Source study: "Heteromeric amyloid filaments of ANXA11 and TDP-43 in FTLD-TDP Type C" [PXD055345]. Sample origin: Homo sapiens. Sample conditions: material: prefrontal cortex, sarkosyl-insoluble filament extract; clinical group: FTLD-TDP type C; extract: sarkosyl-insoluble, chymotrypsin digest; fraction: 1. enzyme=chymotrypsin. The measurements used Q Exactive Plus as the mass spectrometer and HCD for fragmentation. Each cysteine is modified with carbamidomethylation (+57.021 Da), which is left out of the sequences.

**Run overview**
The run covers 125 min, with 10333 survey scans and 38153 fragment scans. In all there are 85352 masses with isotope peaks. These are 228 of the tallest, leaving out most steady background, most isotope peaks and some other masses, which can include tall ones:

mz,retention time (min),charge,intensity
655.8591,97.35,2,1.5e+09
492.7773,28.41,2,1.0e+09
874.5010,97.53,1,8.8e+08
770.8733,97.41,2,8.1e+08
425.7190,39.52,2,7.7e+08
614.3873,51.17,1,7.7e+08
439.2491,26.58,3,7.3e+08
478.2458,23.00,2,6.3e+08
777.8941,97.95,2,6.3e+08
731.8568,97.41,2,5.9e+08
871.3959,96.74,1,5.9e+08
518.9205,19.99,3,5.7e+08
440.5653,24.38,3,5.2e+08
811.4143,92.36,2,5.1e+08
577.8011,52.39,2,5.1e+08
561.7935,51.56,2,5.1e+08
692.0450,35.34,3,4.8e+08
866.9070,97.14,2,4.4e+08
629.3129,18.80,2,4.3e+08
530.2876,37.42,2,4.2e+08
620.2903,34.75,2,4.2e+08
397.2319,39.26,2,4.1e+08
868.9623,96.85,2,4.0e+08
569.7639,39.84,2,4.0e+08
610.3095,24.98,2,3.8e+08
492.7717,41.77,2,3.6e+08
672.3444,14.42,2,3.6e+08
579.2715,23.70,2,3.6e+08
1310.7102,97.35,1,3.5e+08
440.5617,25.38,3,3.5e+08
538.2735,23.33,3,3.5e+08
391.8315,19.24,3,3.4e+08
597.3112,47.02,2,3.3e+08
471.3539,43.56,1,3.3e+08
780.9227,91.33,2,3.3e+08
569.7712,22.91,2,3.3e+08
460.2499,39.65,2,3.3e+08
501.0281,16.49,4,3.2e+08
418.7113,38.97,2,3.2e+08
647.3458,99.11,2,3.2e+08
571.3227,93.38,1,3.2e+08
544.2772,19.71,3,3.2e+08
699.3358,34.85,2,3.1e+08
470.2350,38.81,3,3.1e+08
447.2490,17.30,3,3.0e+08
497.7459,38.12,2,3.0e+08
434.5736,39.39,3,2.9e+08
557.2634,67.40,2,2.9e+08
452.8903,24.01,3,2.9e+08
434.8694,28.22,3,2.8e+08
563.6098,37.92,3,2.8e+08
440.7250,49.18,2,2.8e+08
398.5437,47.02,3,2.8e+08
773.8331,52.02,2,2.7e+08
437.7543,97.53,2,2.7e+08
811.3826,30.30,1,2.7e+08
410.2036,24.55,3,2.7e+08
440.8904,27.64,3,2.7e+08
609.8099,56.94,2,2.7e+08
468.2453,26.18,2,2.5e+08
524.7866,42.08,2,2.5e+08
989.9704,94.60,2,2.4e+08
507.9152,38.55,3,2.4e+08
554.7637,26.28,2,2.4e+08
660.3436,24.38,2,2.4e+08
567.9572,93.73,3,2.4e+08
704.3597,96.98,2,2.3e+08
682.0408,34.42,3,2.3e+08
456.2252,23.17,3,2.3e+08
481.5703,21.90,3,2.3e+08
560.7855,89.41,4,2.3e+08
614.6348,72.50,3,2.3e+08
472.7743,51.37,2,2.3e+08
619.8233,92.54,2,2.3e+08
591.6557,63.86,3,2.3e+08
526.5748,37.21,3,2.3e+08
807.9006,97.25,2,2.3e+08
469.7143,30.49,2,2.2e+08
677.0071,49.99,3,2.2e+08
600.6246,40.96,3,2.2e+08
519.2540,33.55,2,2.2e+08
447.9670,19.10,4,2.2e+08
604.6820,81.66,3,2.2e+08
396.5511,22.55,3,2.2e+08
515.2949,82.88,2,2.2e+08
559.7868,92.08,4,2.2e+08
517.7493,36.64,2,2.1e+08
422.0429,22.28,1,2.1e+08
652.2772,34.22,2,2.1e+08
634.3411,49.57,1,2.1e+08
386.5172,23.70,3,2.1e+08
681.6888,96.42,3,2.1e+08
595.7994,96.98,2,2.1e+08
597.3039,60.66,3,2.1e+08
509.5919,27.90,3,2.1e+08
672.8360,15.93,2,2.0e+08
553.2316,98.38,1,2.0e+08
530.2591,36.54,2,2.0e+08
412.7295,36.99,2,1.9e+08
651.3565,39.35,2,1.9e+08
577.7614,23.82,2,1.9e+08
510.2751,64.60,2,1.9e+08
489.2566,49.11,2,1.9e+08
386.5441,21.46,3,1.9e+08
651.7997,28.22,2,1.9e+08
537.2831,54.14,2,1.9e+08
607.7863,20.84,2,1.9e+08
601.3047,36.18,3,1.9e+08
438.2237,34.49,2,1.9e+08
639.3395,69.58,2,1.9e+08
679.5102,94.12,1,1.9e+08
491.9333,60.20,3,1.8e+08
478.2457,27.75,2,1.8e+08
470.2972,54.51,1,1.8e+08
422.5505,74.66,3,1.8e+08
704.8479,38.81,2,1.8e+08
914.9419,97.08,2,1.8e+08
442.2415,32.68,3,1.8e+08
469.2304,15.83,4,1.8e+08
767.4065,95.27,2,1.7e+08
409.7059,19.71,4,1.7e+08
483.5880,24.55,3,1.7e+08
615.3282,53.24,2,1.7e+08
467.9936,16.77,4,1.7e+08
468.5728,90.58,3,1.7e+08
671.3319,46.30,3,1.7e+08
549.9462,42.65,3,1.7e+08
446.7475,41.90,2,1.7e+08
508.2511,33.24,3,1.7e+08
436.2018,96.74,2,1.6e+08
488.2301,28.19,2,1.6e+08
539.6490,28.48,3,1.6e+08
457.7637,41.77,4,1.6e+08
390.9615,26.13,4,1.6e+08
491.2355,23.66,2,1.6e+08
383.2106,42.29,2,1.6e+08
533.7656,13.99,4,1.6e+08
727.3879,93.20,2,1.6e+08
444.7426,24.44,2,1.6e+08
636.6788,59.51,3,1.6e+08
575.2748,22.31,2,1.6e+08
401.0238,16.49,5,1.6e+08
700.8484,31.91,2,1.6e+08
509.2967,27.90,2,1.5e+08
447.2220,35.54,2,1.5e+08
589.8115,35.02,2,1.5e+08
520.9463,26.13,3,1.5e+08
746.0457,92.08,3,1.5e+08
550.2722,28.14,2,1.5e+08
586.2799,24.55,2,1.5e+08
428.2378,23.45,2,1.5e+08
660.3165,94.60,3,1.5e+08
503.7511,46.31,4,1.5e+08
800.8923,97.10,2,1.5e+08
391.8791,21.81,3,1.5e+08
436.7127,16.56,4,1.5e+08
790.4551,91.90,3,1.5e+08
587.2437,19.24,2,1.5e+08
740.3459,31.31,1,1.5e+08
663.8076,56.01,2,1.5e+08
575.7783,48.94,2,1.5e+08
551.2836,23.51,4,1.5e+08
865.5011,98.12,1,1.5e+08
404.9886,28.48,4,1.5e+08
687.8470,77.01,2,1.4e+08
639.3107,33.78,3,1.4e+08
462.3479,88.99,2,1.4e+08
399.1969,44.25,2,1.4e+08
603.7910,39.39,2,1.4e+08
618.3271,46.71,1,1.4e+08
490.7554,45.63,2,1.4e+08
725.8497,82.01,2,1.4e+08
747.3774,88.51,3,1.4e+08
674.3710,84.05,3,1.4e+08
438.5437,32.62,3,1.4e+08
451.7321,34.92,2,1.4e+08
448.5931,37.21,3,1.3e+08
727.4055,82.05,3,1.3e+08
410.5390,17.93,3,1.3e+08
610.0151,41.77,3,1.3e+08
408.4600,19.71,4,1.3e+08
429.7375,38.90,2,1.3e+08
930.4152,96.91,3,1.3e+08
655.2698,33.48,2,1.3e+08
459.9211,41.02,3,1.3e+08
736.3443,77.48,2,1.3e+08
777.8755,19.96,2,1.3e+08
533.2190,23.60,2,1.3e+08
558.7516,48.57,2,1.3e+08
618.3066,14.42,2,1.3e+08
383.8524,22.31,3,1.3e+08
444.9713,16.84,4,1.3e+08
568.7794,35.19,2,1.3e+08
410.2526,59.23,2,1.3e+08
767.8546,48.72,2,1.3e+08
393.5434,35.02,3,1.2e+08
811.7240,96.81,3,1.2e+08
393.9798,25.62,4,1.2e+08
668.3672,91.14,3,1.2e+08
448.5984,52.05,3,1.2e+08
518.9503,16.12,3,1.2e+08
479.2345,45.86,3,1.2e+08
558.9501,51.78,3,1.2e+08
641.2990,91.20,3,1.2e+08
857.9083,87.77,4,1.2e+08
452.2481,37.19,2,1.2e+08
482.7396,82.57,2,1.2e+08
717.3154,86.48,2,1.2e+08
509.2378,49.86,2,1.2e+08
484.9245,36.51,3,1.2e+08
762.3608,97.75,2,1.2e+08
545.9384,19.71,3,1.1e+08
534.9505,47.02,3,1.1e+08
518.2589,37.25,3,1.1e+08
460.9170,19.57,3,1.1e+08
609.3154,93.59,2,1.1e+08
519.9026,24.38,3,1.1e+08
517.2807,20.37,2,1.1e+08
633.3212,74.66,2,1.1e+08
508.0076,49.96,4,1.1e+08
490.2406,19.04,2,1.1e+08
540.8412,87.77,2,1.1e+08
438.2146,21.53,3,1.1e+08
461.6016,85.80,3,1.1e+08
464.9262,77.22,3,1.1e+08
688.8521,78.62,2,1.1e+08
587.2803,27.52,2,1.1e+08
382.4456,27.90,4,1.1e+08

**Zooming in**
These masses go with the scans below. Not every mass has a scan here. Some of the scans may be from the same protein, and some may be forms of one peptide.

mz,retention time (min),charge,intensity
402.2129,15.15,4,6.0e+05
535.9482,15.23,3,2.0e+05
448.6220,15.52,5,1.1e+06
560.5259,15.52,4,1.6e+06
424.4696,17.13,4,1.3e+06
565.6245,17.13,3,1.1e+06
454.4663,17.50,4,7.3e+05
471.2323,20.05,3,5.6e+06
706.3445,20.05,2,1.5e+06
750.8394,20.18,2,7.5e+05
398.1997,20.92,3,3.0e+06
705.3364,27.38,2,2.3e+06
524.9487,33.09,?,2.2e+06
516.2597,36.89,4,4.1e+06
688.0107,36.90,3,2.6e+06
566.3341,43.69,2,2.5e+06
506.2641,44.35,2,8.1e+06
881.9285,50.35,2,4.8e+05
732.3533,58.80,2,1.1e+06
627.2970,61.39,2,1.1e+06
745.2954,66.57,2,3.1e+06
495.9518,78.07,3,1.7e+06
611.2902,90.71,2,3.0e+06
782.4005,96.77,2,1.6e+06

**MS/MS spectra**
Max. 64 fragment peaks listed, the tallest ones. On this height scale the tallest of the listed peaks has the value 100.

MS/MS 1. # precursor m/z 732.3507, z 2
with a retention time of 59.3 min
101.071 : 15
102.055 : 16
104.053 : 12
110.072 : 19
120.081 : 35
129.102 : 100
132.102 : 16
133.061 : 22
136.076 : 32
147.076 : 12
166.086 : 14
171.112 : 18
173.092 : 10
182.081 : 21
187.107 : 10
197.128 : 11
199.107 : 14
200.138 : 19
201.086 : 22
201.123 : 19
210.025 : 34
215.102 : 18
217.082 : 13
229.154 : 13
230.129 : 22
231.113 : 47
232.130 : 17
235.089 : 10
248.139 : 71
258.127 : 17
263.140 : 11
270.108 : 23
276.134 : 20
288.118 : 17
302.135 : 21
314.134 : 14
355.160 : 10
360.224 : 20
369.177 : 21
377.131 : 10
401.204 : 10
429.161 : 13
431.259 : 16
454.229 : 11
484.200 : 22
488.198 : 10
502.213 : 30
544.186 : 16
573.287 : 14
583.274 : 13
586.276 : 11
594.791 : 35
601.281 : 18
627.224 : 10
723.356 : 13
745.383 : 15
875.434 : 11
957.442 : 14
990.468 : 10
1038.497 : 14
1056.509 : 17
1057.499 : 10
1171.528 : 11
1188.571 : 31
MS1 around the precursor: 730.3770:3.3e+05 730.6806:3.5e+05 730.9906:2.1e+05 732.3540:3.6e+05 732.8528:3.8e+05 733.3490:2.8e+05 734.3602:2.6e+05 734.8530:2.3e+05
Assigned peaks:
* 101.071 = a1
* 120.081 = Imm-F
* 133.061 = y1
* 215.102 = y2-17
* 232.130 = y2
* 248.139 = a2
* 258.127 = b2-18
* 276.134 = b2
* 314.134 = internal PTD
* 360.224 = y3
* 401.204 = internal DTIA
* 429.161 = internal PTDD
* 431.259 = y4
* 544.186 = internal PTDDD
* 586.276 = y11-17^2
* 594.791 = y11^2
* 723.356 = p-18^2
* 875.434 = y8
* 990.468 = y9
* 1171.528 = y11-17
* 1188.571 = y11
Suggested sequence: QFPTDDDTIAKVN
Match confidence: 99%

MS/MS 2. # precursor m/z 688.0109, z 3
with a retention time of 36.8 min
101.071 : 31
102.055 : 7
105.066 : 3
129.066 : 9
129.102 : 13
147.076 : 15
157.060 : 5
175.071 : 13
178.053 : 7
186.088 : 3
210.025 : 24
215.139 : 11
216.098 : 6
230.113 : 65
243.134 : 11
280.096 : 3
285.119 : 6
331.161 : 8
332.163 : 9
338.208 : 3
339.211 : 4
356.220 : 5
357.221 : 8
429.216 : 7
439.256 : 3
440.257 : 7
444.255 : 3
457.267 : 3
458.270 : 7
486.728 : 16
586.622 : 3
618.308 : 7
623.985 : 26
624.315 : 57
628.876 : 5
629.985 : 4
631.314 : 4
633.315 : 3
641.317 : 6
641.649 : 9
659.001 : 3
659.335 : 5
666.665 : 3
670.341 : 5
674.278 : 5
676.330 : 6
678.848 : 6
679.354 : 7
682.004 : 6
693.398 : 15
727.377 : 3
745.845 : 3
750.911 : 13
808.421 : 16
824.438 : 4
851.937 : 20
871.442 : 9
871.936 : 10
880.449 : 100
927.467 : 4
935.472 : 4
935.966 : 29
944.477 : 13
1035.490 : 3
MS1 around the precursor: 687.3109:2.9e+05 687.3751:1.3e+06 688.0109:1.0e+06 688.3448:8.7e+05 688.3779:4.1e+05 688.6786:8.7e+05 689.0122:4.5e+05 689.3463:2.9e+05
Assigned peaks:
* 101.071 = Imm-Q
* 102.055 = Imm-E
* 147.076 = a2
* 157.060 = b2-18
* 175.071 = b2
* 285.119 = b3-18
* 357.221 = y3-18
* 444.255 = y7^2
* 628.876 = y10^2
* 629.985 = y16^3
* 659.001 = y17^3
* 659.335 = y17^3 isotope
* 682.004 = p-18^3
* 693.398 = y11^2
* 750.911 = y12^2
* 808.421 = y13^2
* 851.937 = y14^2
* 871.442 = y15-18^2
* 871.936 = y15-17^2
* 880.449 = y15^2
* 935.472 = y16-18^2
* 935.966 = y16-17^2
* 944.477 = y16^2
Suggested sequence: SSQGSDDEQIKRENIRSL
Match confidence: 90%

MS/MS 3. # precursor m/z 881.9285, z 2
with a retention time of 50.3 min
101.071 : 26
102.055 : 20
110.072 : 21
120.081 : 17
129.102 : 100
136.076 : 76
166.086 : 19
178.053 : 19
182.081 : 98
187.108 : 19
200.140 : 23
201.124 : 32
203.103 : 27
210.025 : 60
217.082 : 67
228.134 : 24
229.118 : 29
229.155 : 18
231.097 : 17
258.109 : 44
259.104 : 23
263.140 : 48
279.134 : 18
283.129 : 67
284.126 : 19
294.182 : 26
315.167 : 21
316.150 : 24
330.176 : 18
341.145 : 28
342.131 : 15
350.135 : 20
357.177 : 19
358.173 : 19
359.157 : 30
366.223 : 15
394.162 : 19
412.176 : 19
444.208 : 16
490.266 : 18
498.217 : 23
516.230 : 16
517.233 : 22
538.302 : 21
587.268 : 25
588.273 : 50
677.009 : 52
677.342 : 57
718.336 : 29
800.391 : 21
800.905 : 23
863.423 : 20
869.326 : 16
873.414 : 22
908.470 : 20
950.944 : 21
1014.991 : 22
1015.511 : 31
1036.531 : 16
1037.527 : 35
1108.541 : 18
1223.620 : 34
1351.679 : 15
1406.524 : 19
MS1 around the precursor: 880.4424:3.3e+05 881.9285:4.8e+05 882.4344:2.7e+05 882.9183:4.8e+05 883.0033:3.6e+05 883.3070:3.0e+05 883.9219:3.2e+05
Assigned peaks:
* 101.071 = Imm-Q
* 102.055 = Imm-E
* 136.076 = Imm-Y
* 182.081 = y1
* 217.082 = b2
* 283.129 = y2
* 284.126 = internal GPE
* 315.167 = internal SVQ
* 316.150 = b3
* 341.145 = internal PEN
* 357.177 = internal VQE
* 359.157 = internal QET
* 394.162 = y3-18
* 412.176 = y3
* 444.208 = internal SVQE
* 873.414 = p-17^2
* 1037.527 = b10
* 1223.620 = b12
* 1351.679 = b13
Suggested sequence: TDVGPENKPVSVQETY
Match confidence: 90%

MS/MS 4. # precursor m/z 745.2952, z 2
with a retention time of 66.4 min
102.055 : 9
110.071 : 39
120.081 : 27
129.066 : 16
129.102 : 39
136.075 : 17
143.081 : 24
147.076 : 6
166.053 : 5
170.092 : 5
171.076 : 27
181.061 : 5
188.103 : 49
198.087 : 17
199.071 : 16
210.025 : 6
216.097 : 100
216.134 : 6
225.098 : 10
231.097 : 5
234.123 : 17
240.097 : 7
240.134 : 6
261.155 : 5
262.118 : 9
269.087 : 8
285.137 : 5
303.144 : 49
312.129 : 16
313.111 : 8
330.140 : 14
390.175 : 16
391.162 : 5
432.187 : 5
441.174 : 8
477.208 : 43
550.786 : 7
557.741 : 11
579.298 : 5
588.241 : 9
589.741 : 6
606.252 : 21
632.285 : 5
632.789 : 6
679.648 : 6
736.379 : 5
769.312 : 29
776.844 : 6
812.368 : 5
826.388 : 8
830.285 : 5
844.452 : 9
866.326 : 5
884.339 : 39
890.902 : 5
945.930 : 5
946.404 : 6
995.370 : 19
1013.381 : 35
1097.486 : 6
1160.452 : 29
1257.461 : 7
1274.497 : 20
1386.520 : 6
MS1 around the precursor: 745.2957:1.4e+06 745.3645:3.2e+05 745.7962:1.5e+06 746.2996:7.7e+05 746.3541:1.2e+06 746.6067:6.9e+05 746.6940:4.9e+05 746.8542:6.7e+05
Assigned peaks:
* 102.055 = Imm-E
* 110.071 = Imm-H
* 120.081 = Imm-F
* 136.075 = Imm-Y
* 188.103 = a2
* 198.087 = b2-18
* 199.071 = b2-17
* 216.097 = b2
* 225.098 = internal SH
* 234.123 = internal NF-28
* 262.118 = internal NF
* 303.144 = y2
* 312.129 = b3-18
* 313.111 = b3-17
* 330.140 = b3
* 390.175 = y3
* 391.162 = internal NFE
* 441.174 = internal ESSH
* 477.208 = b4
* 588.241 = b5-18
* 606.252 = b5
* 769.312 = y6
* 866.326 = b7-18
* 884.339 = b7
* 995.370 = b8-18
* 1013.381 = b8
* 1160.452 = y9
* 1257.461 = y10-17
* 1274.497 = y10
Suggested sequence: NTNFEDYESSHF
Match confidence: 99%

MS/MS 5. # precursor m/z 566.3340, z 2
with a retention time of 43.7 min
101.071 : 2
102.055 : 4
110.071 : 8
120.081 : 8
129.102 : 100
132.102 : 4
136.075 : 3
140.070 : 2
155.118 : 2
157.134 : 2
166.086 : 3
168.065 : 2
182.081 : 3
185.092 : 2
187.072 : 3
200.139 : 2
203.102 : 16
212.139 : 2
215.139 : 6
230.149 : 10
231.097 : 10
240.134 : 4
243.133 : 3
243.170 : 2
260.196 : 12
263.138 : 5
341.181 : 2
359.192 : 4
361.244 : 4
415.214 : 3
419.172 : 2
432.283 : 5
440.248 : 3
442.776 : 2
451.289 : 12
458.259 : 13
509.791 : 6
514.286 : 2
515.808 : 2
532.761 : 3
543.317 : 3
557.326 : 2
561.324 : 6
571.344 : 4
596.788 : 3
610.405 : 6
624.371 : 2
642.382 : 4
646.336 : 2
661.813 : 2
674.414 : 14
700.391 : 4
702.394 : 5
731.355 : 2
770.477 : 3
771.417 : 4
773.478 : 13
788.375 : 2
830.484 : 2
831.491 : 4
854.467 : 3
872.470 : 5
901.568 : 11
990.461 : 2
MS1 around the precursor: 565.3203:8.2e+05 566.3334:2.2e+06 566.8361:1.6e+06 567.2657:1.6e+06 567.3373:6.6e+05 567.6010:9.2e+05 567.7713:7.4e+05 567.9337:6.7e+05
Assigned peaks:
* 102.055 = Imm-E
* 132.102 = y1
* 203.102 = a2
* 212.139 = internal TK-18
* 215.139 = internal LE-28
* 230.149 = internal TK
* 231.097 = b2
* 243.133 = internal LE
* 243.170 = y2-17
* 260.196 = y2
* 341.181 = b3-18
* 359.192 = b3
* 361.244 = y3
* 432.283 = y4
* 440.248 = b4-18
* 442.776 = y8-17^2
* 451.289 = y8^2
* 458.259 = b4
* 515.808 = y9^2
* 543.317 = y5-18
* 557.326 = p-18^2
* 561.324 = y5
* 571.344 = b5
* 674.414 = y6
* 700.391 = b6
* 771.417 = b7
* 773.478 = y7
* 854.467 = b8-18
* 872.470 = b8
* 901.568 = y8
Suggested sequence: TEKVLEATKL
Match confidence: 99%

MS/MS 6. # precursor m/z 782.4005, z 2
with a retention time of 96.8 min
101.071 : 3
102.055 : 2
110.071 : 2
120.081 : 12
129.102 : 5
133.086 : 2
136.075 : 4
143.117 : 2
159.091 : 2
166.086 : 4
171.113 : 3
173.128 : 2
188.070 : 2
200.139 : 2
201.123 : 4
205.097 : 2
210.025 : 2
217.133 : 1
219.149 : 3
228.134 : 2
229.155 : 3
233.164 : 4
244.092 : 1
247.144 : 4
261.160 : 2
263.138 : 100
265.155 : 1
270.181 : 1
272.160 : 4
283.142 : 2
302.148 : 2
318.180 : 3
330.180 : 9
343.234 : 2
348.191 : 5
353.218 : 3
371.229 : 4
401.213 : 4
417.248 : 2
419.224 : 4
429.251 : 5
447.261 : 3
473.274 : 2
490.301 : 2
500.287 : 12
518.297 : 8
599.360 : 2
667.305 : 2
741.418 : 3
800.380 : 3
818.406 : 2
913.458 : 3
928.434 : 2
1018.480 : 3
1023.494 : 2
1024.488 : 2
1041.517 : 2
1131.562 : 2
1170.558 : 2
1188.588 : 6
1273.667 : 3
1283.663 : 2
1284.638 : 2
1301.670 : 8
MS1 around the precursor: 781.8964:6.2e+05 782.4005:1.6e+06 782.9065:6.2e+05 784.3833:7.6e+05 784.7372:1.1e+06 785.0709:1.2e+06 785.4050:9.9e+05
Assigned peaks:
* 101.071 = Imm-Q
* 102.055 = Imm-E
* 120.081 = Imm-F
* 143.117 = internal LG-28
* 166.086 = y1
* 171.113 = internal LG
* 233.164 = a2
* 261.160 = b2
* 263.138 = y2
* 818.406 = b7
* 1018.480 = b9
* 1131.562 = b10
* 1188.588 = b11
* 1273.667 = a12
* 1283.663 = b12-18
* 1284.638 = b12-17
* 1301.670 = b12
Suggested sequence: FLQGDKEAELGLPF
Match confidence: 90%

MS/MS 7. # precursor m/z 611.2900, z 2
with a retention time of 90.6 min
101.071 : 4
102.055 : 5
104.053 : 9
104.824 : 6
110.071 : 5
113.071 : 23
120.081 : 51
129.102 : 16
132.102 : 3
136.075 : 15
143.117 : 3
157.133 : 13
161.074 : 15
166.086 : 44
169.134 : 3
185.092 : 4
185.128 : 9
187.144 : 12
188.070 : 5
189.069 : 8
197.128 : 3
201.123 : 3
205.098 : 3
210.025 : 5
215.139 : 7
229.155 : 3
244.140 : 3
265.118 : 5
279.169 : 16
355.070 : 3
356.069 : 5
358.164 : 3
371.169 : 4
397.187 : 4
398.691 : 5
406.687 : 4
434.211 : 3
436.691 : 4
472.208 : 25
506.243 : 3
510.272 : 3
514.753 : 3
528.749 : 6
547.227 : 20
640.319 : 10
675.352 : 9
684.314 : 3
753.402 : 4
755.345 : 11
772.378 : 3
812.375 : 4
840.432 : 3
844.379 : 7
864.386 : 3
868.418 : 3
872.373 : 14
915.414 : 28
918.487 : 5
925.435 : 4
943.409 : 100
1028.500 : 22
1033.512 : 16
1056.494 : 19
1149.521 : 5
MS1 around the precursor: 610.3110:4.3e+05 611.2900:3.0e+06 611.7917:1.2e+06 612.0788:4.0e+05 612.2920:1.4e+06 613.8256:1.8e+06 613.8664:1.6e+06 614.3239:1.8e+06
Assigned peaks:
* 104.053 = Imm-M
* 120.081 = Imm-F
* 157.133 = internal AI-28
* 161.074 = a2
* 166.086 = y1
* 185.128 = internal AI
* 189.069 = b2
* 244.140 = internal SR
* 279.169 = y2
* 371.169 = b7^2
* 397.187 = internal PPMA
* 436.691 = b8^2
* 472.208 = b9^2
* 510.272 = internal PPMAI
* 528.749 = b10^2
* 547.227 = b5
* 675.352 = y6
* 844.379 = a8
* 872.373 = b8
* 915.414 = a9
* 918.487 = y8
* 943.409 = b9
* 1028.500 = a10
* 1033.512 = y9
* 1056.494 = b10
Suggested sequence: GMDSRPPMAIF
Match confidence: 99%

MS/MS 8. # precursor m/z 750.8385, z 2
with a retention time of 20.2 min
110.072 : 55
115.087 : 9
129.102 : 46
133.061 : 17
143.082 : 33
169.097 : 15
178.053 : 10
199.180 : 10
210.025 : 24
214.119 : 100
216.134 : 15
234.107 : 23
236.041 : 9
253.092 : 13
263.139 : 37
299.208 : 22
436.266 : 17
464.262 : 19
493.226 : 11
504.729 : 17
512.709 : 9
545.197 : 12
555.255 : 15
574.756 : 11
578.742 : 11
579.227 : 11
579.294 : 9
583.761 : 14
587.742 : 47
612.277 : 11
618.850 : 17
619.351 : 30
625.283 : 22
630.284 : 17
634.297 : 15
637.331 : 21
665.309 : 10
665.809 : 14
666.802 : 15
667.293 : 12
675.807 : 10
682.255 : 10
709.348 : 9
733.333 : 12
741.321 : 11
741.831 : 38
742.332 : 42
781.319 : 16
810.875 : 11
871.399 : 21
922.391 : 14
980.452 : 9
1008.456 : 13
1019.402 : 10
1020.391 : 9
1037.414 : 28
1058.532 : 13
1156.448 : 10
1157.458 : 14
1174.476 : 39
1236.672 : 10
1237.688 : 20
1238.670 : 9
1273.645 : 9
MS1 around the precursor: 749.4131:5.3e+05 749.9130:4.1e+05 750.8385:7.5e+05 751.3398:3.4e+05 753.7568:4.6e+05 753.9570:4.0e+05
Assigned peaks:
* 110.072 = Imm-H
* 115.087 = a2
* 133.061 = y1
* 143.082 = b2
* 214.119 = b3
* 234.107 = y2
* 253.092 = internal HD
* 436.266 = a5
* 464.262 = b5
* 493.226 = y5
* 504.729 = b9^2
* 545.197 = internal HDYE
* 555.255 = b10^2
* 574.756 = b11-18^2
* 578.742 = y10-18^2
* 579.227 = y10-17^2
* 579.294 = b6
* 583.761 = b11^2
* 587.742 = y10^2
* 612.277 = y6-18
* 625.283 = b12-18^2
* 630.284 = y6
* 675.807 = b13-18^2
* 741.321 = y7-18
* 741.831 = p-18^2
* 742.332 = p-17^2
* 871.399 = b8
* 922.391 = y8
* 1008.456 = b9
* 1019.402 = y9-18
* 1020.391 = y9-17
* 1037.414 = y9
* 1157.458 = y10-17
* 1174.476 = y10
Suggested sequence: AAAIHDYEHTGTTN
Match confidence: 99%

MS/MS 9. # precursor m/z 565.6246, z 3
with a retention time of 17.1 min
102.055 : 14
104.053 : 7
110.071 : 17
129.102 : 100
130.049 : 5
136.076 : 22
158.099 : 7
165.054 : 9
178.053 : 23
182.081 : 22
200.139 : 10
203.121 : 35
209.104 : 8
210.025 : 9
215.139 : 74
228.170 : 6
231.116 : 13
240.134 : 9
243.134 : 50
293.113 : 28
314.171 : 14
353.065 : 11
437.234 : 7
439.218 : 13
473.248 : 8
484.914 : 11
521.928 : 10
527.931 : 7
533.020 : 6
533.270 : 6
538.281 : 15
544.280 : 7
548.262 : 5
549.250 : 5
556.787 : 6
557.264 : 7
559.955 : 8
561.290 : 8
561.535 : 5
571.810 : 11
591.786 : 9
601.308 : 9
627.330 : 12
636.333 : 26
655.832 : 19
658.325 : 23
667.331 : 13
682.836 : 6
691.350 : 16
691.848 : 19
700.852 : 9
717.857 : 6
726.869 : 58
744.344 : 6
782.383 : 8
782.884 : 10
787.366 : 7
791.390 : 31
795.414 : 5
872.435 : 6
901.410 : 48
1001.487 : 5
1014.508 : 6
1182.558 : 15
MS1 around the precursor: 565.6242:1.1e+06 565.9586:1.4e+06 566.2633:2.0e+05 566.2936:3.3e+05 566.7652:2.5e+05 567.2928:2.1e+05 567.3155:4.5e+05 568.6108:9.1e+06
Assigned peaks:
* 102.055 = Imm-E
* 136.076 = Imm-Y
* 182.081 = y1
* 200.139 = internal AK
* 215.139 = a2
* 228.170 = internal VK
* 243.134 = b2
* 293.113 = y2-18
* 314.171 = b3
* 439.218 = y3
* 484.914 = y13^3
* 527.931 = y14^3
* 538.281 = y4
* 591.786 = y10^2
* 655.832 = y11^2
* 667.331 = y5
* 682.836 = y12-17^2
* 691.350 = y12^2
* 691.848 = y12^2 isotope
* 717.857 = y13-18^2
* 726.869 = y13^2
* 782.383 = y14-18^2
* 782.884 = y14-17^2
* 791.390 = y14^2
* 1182.558 = y10
Suggested sequence: IEAAKSGNEKEVKEY
Match confidence: 99%

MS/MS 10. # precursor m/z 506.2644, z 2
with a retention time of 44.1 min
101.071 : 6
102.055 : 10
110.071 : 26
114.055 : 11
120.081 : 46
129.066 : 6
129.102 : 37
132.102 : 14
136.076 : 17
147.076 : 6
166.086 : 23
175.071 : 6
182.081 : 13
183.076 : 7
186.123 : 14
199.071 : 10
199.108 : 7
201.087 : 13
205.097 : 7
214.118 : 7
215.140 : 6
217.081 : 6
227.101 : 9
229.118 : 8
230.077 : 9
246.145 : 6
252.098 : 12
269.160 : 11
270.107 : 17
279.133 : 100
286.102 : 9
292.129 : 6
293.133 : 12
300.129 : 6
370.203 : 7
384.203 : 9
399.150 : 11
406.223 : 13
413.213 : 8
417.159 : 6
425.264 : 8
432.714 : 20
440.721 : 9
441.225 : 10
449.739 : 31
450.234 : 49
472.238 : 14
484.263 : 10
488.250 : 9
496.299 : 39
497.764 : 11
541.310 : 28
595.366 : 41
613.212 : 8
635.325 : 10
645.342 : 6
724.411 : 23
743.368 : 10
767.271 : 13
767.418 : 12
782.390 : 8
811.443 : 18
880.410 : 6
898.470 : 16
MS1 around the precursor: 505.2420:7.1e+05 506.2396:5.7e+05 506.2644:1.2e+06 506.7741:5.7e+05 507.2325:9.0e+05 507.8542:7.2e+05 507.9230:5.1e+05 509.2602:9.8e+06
Assigned peaks:
* 102.055 = Imm-E
* 110.071 = Imm-H
* 114.055 = b1
* 132.102 = y1
* 183.076 = b2-18
* 201.087 = b2
* 269.160 = y2
* 270.107 = b3-18
* 399.150 = b4-18
* 406.223 = y7^2
* 417.159 = b4
* 425.264 = y3
* 440.721 = b8^2
* 441.225 = y8-17^2
* 449.739 = y8^2
* 496.299 = y4
* 595.366 = y5
* 724.411 = y6
* 743.368 = b7
* 811.443 = y7
* 898.470 = y8
Suggested sequence: (+42.01)-ASSEVARHL
Match confidence: 99%

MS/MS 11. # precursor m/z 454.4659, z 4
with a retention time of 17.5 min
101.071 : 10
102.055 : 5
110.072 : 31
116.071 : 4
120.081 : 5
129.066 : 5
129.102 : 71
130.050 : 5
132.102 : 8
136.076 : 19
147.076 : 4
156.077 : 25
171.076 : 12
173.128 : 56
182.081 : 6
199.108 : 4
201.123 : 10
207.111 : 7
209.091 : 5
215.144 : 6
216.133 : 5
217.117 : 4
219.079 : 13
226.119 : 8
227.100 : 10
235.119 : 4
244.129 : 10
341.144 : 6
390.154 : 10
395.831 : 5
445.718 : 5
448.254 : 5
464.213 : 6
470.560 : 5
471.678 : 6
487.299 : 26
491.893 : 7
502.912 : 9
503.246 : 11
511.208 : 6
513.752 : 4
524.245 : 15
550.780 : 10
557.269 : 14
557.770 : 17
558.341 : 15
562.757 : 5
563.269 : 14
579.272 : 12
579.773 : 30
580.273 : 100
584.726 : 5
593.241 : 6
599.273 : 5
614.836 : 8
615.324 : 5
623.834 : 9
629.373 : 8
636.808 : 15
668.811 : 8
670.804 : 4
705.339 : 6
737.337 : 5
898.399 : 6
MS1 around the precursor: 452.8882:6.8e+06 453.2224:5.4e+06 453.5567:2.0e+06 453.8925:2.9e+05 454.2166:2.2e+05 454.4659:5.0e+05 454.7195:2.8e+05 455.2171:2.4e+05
Assigned peaks:
* 102.055 = Imm-E
* 110.072 = Imm-H
* 132.102 = y1
* 216.133 = a2
* 226.119 = b2-18
* 227.100 = b2-17
* 244.129 = b2
* 395.831 = b9^3
* 487.299 = y5
* 491.893 = y13^3
* 511.208 = b8-17^2
* 524.245 = y14^3
* 558.341 = y6
* 584.726 = b9-17^2
* 593.241 = b9^2
* 629.373 = y7
* 636.808 = y12-64^2
* 668.811 = y12^2
* 705.339 = y13-64^2
* 737.337 = y13^2
Suggested sequence: KDPHCRDEM(+15.99)AAARGAL isolated at M+1
Match confidence: 90%

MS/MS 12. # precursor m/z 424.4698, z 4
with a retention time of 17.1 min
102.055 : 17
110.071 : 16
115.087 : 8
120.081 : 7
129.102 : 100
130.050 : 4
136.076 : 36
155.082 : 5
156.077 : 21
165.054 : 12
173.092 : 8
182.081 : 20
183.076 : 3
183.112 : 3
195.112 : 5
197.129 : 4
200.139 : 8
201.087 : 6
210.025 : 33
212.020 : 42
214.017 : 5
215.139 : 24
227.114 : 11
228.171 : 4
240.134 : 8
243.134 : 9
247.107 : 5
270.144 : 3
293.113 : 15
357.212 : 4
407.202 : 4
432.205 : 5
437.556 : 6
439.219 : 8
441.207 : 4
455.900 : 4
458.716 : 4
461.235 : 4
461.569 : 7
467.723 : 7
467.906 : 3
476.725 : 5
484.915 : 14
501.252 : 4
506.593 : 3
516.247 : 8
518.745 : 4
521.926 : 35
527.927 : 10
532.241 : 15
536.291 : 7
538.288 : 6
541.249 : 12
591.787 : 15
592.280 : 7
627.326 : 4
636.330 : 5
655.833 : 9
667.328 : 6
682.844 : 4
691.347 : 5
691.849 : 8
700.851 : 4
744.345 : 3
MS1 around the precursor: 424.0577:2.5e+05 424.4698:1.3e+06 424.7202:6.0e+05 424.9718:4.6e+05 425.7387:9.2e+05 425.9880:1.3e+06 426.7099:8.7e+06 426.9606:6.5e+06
The same neutral mass as scan 9, in a different charge state and at about the same time. Shared peaks include scan 9's y3, y4, y5, y10^2, y11^2, y12^2, y13^3 and y14^3.
Assigned peaks:
* 102.055 = Imm-E
* 136.076 = Imm-Y
* 182.081 = y1
* 215.139 = a2
* 243.134 = b2
* 293.113 = y2-18
* 357.212 = internal KEV
* 437.556 = y11^3
* 439.219 = y3
* 461.235 = y12^3
* 484.915 = y13^3
* 527.927 = y14^3
* 538.288 = y4
* 591.787 = y10^2
* 655.833 = y11^2
* 667.328 = y5
* 682.844 = y12-17^2
* 691.347 = y12^2
* 691.849 = y12^2 isotope
Suggested sequence: IEAAKSGNEKEVKEY
Match confidence: 99%

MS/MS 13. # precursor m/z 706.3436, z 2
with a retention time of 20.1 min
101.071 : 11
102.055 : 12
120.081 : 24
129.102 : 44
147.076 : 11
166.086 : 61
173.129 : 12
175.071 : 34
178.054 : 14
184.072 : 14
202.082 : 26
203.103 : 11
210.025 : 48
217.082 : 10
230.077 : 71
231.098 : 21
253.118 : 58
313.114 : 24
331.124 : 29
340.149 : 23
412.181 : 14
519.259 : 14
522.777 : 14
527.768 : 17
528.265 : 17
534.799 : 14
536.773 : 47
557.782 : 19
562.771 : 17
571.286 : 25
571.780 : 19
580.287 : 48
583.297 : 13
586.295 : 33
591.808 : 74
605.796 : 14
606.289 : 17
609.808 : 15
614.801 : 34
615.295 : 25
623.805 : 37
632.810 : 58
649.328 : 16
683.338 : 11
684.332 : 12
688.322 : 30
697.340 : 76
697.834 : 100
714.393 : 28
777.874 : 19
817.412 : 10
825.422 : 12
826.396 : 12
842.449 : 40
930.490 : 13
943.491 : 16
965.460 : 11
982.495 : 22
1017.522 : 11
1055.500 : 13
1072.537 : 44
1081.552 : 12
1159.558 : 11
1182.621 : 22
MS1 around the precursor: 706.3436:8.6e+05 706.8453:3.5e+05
Assigned peaks:
* 101.071 = Imm-Q
* 102.055 = Imm-E
* 120.081 = Imm-F
* 147.076 = internal SS-28
* 166.086 = y1
* 175.071 = internal SS
* 202.082 = a2
* 203.103 = internal TE-28
* 217.082 = internal DT
* 230.077 = b2
* 231.098 = internal TE
* 253.118 = y2
* 313.114 = b3-18
* 331.124 = b3
* 340.149 = y3
* 412.181 = b4-18
* 527.768 = b9-18^2
* 528.265 = b9-17^2
* 536.773 = b9^2
* 571.286 = b10-18^2
* 571.780 = b10-17^2
* 580.287 = b10^2
* 583.297 = y10-17^2
* 586.295 = b5
* 591.808 = y10^2
* 614.801 = b11-18^2
* 615.295 = b11-17^2
* 623.805 = b11^2
* 649.328 = y11^2
* 697.340 = p-18^2
* 697.834 = p-17^2
* 714.393 = b6
* 825.422 = b7-17
* 826.396 = y7
* 842.449 = b7
* 943.491 = b8
* 965.460 = y8-17
* 982.495 = y8
* 1055.500 = b9-17
* 1072.537 = b9
* 1081.552 = y9
* 1159.558 = b10
* 1182.621 = y10
Suggested sequence: NDTVRKQTESSF
Match confidence: 99%

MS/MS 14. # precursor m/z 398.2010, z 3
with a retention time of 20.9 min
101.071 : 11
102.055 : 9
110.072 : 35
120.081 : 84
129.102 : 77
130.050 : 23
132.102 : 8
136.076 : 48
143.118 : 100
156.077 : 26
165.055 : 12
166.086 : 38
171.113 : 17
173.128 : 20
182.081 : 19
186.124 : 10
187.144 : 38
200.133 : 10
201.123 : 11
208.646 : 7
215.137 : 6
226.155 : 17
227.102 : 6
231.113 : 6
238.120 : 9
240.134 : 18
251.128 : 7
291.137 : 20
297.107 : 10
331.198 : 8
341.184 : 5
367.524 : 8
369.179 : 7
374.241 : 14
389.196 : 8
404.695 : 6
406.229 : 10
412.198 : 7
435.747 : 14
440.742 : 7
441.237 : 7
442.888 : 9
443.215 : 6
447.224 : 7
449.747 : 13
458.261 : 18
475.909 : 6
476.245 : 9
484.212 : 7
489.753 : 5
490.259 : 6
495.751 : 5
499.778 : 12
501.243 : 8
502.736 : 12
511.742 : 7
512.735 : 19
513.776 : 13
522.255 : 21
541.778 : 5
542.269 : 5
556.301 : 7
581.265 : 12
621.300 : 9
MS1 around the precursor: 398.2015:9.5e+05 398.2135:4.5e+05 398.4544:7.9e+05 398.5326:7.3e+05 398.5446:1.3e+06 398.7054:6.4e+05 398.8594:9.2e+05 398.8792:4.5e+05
Assigned peaks:
* 102.055 = Imm-E
* 136.076 = Imm-Y
* 143.118 = a2
* 171.113 = b2
* 182.081 = y1
* 297.107 = y2
* 341.184 = internal PKD
* 447.224 = y7^2
* 502.736 = y8-18^2
* 511.742 = y8^2
* 522.255 = y4
Suggested sequence: GLEKENPKDY
Match confidence: 80%

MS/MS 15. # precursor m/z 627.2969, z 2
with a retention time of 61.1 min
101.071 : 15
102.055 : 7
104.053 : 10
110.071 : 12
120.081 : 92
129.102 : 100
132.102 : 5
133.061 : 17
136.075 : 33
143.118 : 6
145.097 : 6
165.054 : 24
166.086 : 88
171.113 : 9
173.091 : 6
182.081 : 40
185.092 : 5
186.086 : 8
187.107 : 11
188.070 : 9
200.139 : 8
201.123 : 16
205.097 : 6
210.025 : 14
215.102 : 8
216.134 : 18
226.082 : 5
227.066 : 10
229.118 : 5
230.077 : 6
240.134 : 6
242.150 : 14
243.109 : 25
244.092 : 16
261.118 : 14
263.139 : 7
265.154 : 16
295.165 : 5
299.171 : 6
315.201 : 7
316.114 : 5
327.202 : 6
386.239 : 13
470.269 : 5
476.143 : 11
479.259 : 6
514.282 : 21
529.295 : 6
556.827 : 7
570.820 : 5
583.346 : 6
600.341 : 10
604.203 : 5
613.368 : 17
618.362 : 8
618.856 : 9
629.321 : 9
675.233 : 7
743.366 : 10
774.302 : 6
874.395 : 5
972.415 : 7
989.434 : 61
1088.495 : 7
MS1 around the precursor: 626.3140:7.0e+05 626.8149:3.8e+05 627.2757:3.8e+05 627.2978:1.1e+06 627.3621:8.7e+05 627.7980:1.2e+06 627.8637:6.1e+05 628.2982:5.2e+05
Assigned peaks:
* 101.071 = Imm-Q
* 104.053 = Imm-M
* 120.081 = Imm-F
* 166.086 = y1
* 216.134 = b2
* 265.154 = y2
* 299.171 = internal VAQ
* 315.201 = b3
* 386.239 = b4
* 476.143 = internal DNMD
* 629.321 = b6
* 743.366 = b7
* 874.395 = b8
* 972.415 = b9-17
* 989.434 = b9
* 1088.495 = b10
Suggested sequence: SKVAQDNMDVF
Match confidence: 99%

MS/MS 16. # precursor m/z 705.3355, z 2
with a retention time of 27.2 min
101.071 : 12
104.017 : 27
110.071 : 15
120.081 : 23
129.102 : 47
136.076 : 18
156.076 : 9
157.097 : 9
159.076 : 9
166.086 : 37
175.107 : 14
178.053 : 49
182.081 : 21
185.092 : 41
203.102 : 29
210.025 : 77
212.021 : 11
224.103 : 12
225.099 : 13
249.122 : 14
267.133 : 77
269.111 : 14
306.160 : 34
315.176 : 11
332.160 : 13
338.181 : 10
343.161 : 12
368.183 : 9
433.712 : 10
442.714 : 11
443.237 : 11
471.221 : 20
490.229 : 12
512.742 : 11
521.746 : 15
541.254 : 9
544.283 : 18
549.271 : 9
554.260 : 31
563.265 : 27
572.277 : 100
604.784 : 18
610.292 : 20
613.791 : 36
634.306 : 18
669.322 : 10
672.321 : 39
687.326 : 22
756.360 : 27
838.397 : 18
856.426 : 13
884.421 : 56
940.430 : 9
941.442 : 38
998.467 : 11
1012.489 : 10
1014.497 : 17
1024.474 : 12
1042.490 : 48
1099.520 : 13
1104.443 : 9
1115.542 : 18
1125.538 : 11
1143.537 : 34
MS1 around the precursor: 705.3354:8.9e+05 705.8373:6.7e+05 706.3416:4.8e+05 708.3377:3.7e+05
Assigned peaks:
* 101.071 = Imm-Q
* 120.081 = Imm-F
* 157.097 = internal PS-28
* 159.076 = b2
* 166.086 = y1
* 175.107 = internal TT-28
* 185.092 = internal PS
* 203.102 = internal TT
* 249.122 = y2-18
* 267.133 = y2
* 315.176 = b3
* 368.183 = y3
* 433.712 = b8-18^2
* 442.714 = b8^2
* 443.237 = b4
* 471.221 = b9^2
* 512.742 = b10-18^2
* 521.746 = b10^2
* 544.283 = a5
* 563.265 = b11-18^2
* 572.277 = b5
* 613.791 = b12-18^2
* 756.360 = b7
* 838.397 = y8
* 856.426 = a8
* 884.421 = b8
* 941.442 = b9
* 1014.497 = a10
* 1024.474 = b10-18
* 1042.490 = b10
* 1115.542 = a11
* 1143.537 = b11
Suggested sequence: ASRQEPSQGTTTF
Match confidence: 99%

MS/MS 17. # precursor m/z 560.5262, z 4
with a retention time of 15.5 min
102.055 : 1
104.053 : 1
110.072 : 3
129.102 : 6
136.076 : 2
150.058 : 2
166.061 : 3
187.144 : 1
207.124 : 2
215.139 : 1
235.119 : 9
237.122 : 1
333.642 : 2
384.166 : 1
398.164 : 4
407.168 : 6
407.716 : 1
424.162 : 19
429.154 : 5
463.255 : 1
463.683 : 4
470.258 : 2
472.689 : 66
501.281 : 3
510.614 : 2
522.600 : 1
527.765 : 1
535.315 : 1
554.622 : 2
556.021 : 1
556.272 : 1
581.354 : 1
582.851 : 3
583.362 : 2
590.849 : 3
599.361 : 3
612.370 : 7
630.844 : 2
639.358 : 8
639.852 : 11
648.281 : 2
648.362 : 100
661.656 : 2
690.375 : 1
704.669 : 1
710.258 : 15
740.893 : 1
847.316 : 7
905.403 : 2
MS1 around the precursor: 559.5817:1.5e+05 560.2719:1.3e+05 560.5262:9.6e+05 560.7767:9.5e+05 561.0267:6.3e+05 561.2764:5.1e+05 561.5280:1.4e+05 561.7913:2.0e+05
Assigned peaks:
* 102.055 = Imm-E
* 104.053 = Imm-M
* 110.072 = Imm-H
* 150.058 = y1
* 207.124 = internal PH-28
* 235.119 = internal PH
* 424.162 = y6^2
* 463.683 = y7-18^2
* 470.258 = b8^2
* 472.689 = y7^2
* 510.614 = b13^3
* 556.021 = p-18^4
* 556.272 = p-17^4
* 590.849 = b10^2
* 639.358 = b11-18^2
* 639.852 = b11-17^2
* 648.362 = b11^2
* 710.258 = y5
* 847.316 = y6
Suggested sequence: VAARRQQELKDPHCRDEM
Match confidence: 90%

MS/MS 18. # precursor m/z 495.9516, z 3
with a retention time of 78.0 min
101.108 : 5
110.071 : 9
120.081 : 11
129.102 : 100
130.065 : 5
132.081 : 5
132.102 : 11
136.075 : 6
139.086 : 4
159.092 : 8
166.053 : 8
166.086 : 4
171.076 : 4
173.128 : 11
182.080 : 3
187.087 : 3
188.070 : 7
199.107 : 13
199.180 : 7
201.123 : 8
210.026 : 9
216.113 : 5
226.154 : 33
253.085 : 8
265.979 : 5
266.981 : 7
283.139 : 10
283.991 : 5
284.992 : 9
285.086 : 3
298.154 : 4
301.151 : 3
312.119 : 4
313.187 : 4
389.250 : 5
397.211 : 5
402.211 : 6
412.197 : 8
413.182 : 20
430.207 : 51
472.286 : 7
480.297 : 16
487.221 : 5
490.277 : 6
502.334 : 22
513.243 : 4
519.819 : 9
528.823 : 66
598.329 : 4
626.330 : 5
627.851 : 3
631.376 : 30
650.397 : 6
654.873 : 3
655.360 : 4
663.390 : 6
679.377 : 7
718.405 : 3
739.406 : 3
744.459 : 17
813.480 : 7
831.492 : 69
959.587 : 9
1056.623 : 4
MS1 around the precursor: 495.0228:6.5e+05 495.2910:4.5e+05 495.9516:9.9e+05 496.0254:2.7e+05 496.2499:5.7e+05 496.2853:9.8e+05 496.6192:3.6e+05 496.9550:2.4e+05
Assigned peaks:
* 101.108 = a1
* 132.102 = y1
* 159.092 = Imm-W
* 173.128 = internal SL-28
* 201.123 = internal SL
* 226.154 = internal PK
* 298.154 = b2-17
* 313.187 = internal PKS
* 389.250 = y3
* 402.211 = a3
* 412.197 = b3-18
* 413.182 = b3-17
* 430.207 = b3
* 480.297 = y8^2
* 490.277 = p-17^3
* 502.334 = y4
* 519.819 = y9-18^2
* 528.823 = y9^2
* 631.376 = y5
* 655.360 = b5
* 679.377 = y11^2
* 744.459 = y6
* 813.480 = y7-18
* 831.492 = y7
* 959.587 = y8
Suggested sequence: KWDPKSLEIRTL
Match confidence: 99%

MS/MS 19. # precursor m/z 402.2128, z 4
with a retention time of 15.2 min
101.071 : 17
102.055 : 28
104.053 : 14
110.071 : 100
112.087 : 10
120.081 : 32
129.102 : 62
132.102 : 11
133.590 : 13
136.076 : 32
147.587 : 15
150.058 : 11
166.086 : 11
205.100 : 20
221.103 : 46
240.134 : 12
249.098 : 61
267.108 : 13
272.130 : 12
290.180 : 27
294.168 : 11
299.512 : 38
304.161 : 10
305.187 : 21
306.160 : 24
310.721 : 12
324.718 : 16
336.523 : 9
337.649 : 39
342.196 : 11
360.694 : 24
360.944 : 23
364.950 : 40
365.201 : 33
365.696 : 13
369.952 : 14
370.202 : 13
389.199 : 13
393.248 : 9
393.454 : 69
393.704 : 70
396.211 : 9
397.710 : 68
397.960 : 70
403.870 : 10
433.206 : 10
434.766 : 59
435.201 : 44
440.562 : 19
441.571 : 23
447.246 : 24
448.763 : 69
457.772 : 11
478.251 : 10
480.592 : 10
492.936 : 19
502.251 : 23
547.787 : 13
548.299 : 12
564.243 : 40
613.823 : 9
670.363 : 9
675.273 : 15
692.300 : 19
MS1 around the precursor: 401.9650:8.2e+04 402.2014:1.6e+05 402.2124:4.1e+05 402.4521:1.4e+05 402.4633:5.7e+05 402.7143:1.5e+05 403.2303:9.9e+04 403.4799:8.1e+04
Assigned peaks:
* 101.071 = Imm-Q
* 102.055 = a1
* 104.053 = Imm-M
* 110.071 = Imm-H
* 112.087 = Imm-R-17
* 150.058 = y1
* 249.098 = b2-18
* 267.108 = b2
* 306.160 = y2
* 337.649 = y5-18^2
* 369.952 = y11^4
* 370.202 = y11^4 isotope
* 397.710 = p-18^4
* 397.960 = p-17^4
* 435.201 = y3
* 447.246 = y10^3
* 448.763 = b7-18^2
* 457.772 = b7^2
* 492.936 = y11^3
* 564.243 = y4
* 613.823 = y9^2
* 670.363 = y10^2
* 675.273 = y5-17
* 692.300 = y5
Suggested sequence: EHLKRLHQEERM
Match confidence: 99%

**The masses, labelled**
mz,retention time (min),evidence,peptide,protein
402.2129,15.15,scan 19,EHLKRLHQEERM,SEPTIN10
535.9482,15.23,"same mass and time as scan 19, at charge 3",EHLKRLHQEERM,SEPTIN10
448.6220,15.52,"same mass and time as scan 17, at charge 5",VAARRQQELKDPHCRDEM,CTNNA2
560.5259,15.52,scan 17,VAARRQQELKDPHCRDEM,CTNNA2
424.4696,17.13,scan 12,IEAAKSGNEKEVKEY,CTNNA2
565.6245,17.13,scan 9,IEAAKSGNEKEVKEY,CTNNA2
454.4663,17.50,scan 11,KDPHCRDEM(+15.99)AAARGAL isolated at M+1,CTNNA2
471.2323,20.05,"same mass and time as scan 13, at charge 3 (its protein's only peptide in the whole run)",NDTVRKQTESSF,ADGRL1 (rests on one peptide)
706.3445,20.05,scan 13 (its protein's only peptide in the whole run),NDTVRKQTESSF,ADGRL1 (rests on one peptide)
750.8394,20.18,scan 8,AAAIHDYEHTGTTN,PDE1A (or a close relative)
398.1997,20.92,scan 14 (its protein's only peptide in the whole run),GLEKENPKDY (uncertain),"AFDN, if the peptide is right (rests on one peptide)"
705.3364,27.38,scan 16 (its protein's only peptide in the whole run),ASRQEPSQGTTTF,IGHA1 (rests on one peptide)
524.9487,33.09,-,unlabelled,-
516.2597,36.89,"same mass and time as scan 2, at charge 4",SSQGSDDEQIKRENIRSL,SEPTIN10
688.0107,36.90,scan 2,SSQGSDDEQIKRENIRSL,SEPTIN10
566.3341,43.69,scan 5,TEKVLEATKL,CTNNA2 (or a close relative)
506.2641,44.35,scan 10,(+42.01)-ASSEVARHL,SEPTIN10
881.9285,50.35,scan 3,TDVGPENKPVSVQETY,SEPTIN10
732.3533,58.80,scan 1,QFPTDDDTIAKVN,SEPTIN10
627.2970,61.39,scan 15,SKVAQDNMDVF,CTNNA2
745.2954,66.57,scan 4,NTNFEDYESSHF,SEPTIN10
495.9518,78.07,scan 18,KWDPKSLEIRTL,CTNNA2 (or a close relative)
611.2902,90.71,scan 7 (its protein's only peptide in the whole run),GMDSRPPMAIF,MAP2K1 (rests on one peptide)
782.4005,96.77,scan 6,FLQGDKEAELGLPF,PDE1A

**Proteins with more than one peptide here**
- Scans 1, 2, 3, 4, 10 and 19: 6 peptides of Septin-10 (SEPTIN10, Q9P0V9). These scans cover residues 2-10, 24-41, 88-99, 238-250, 333-348 and 393-404 of its 454 residues.
- Scans 5, 9, 11, 12, 15, 17 and 18: 6 peptides of Catenin alpha-2 (CTNNA2, P26232). These scans cover residues 11-22, 189-213, 403-417, 475-485 and 567-576 of its 953 residues. 2 of the peptides could also come from a close relative.
- Scans 6 and 8: 2 peptides of Dual specificity calcium/calmodulin-dependent 3',5'-cyclic nucleotide phosphodiesterase 1A (PDE1A, P54750). These scans cover residues 255-268 and 389-402 of its 535 residues. 1 of the peptides could also come from a close relative.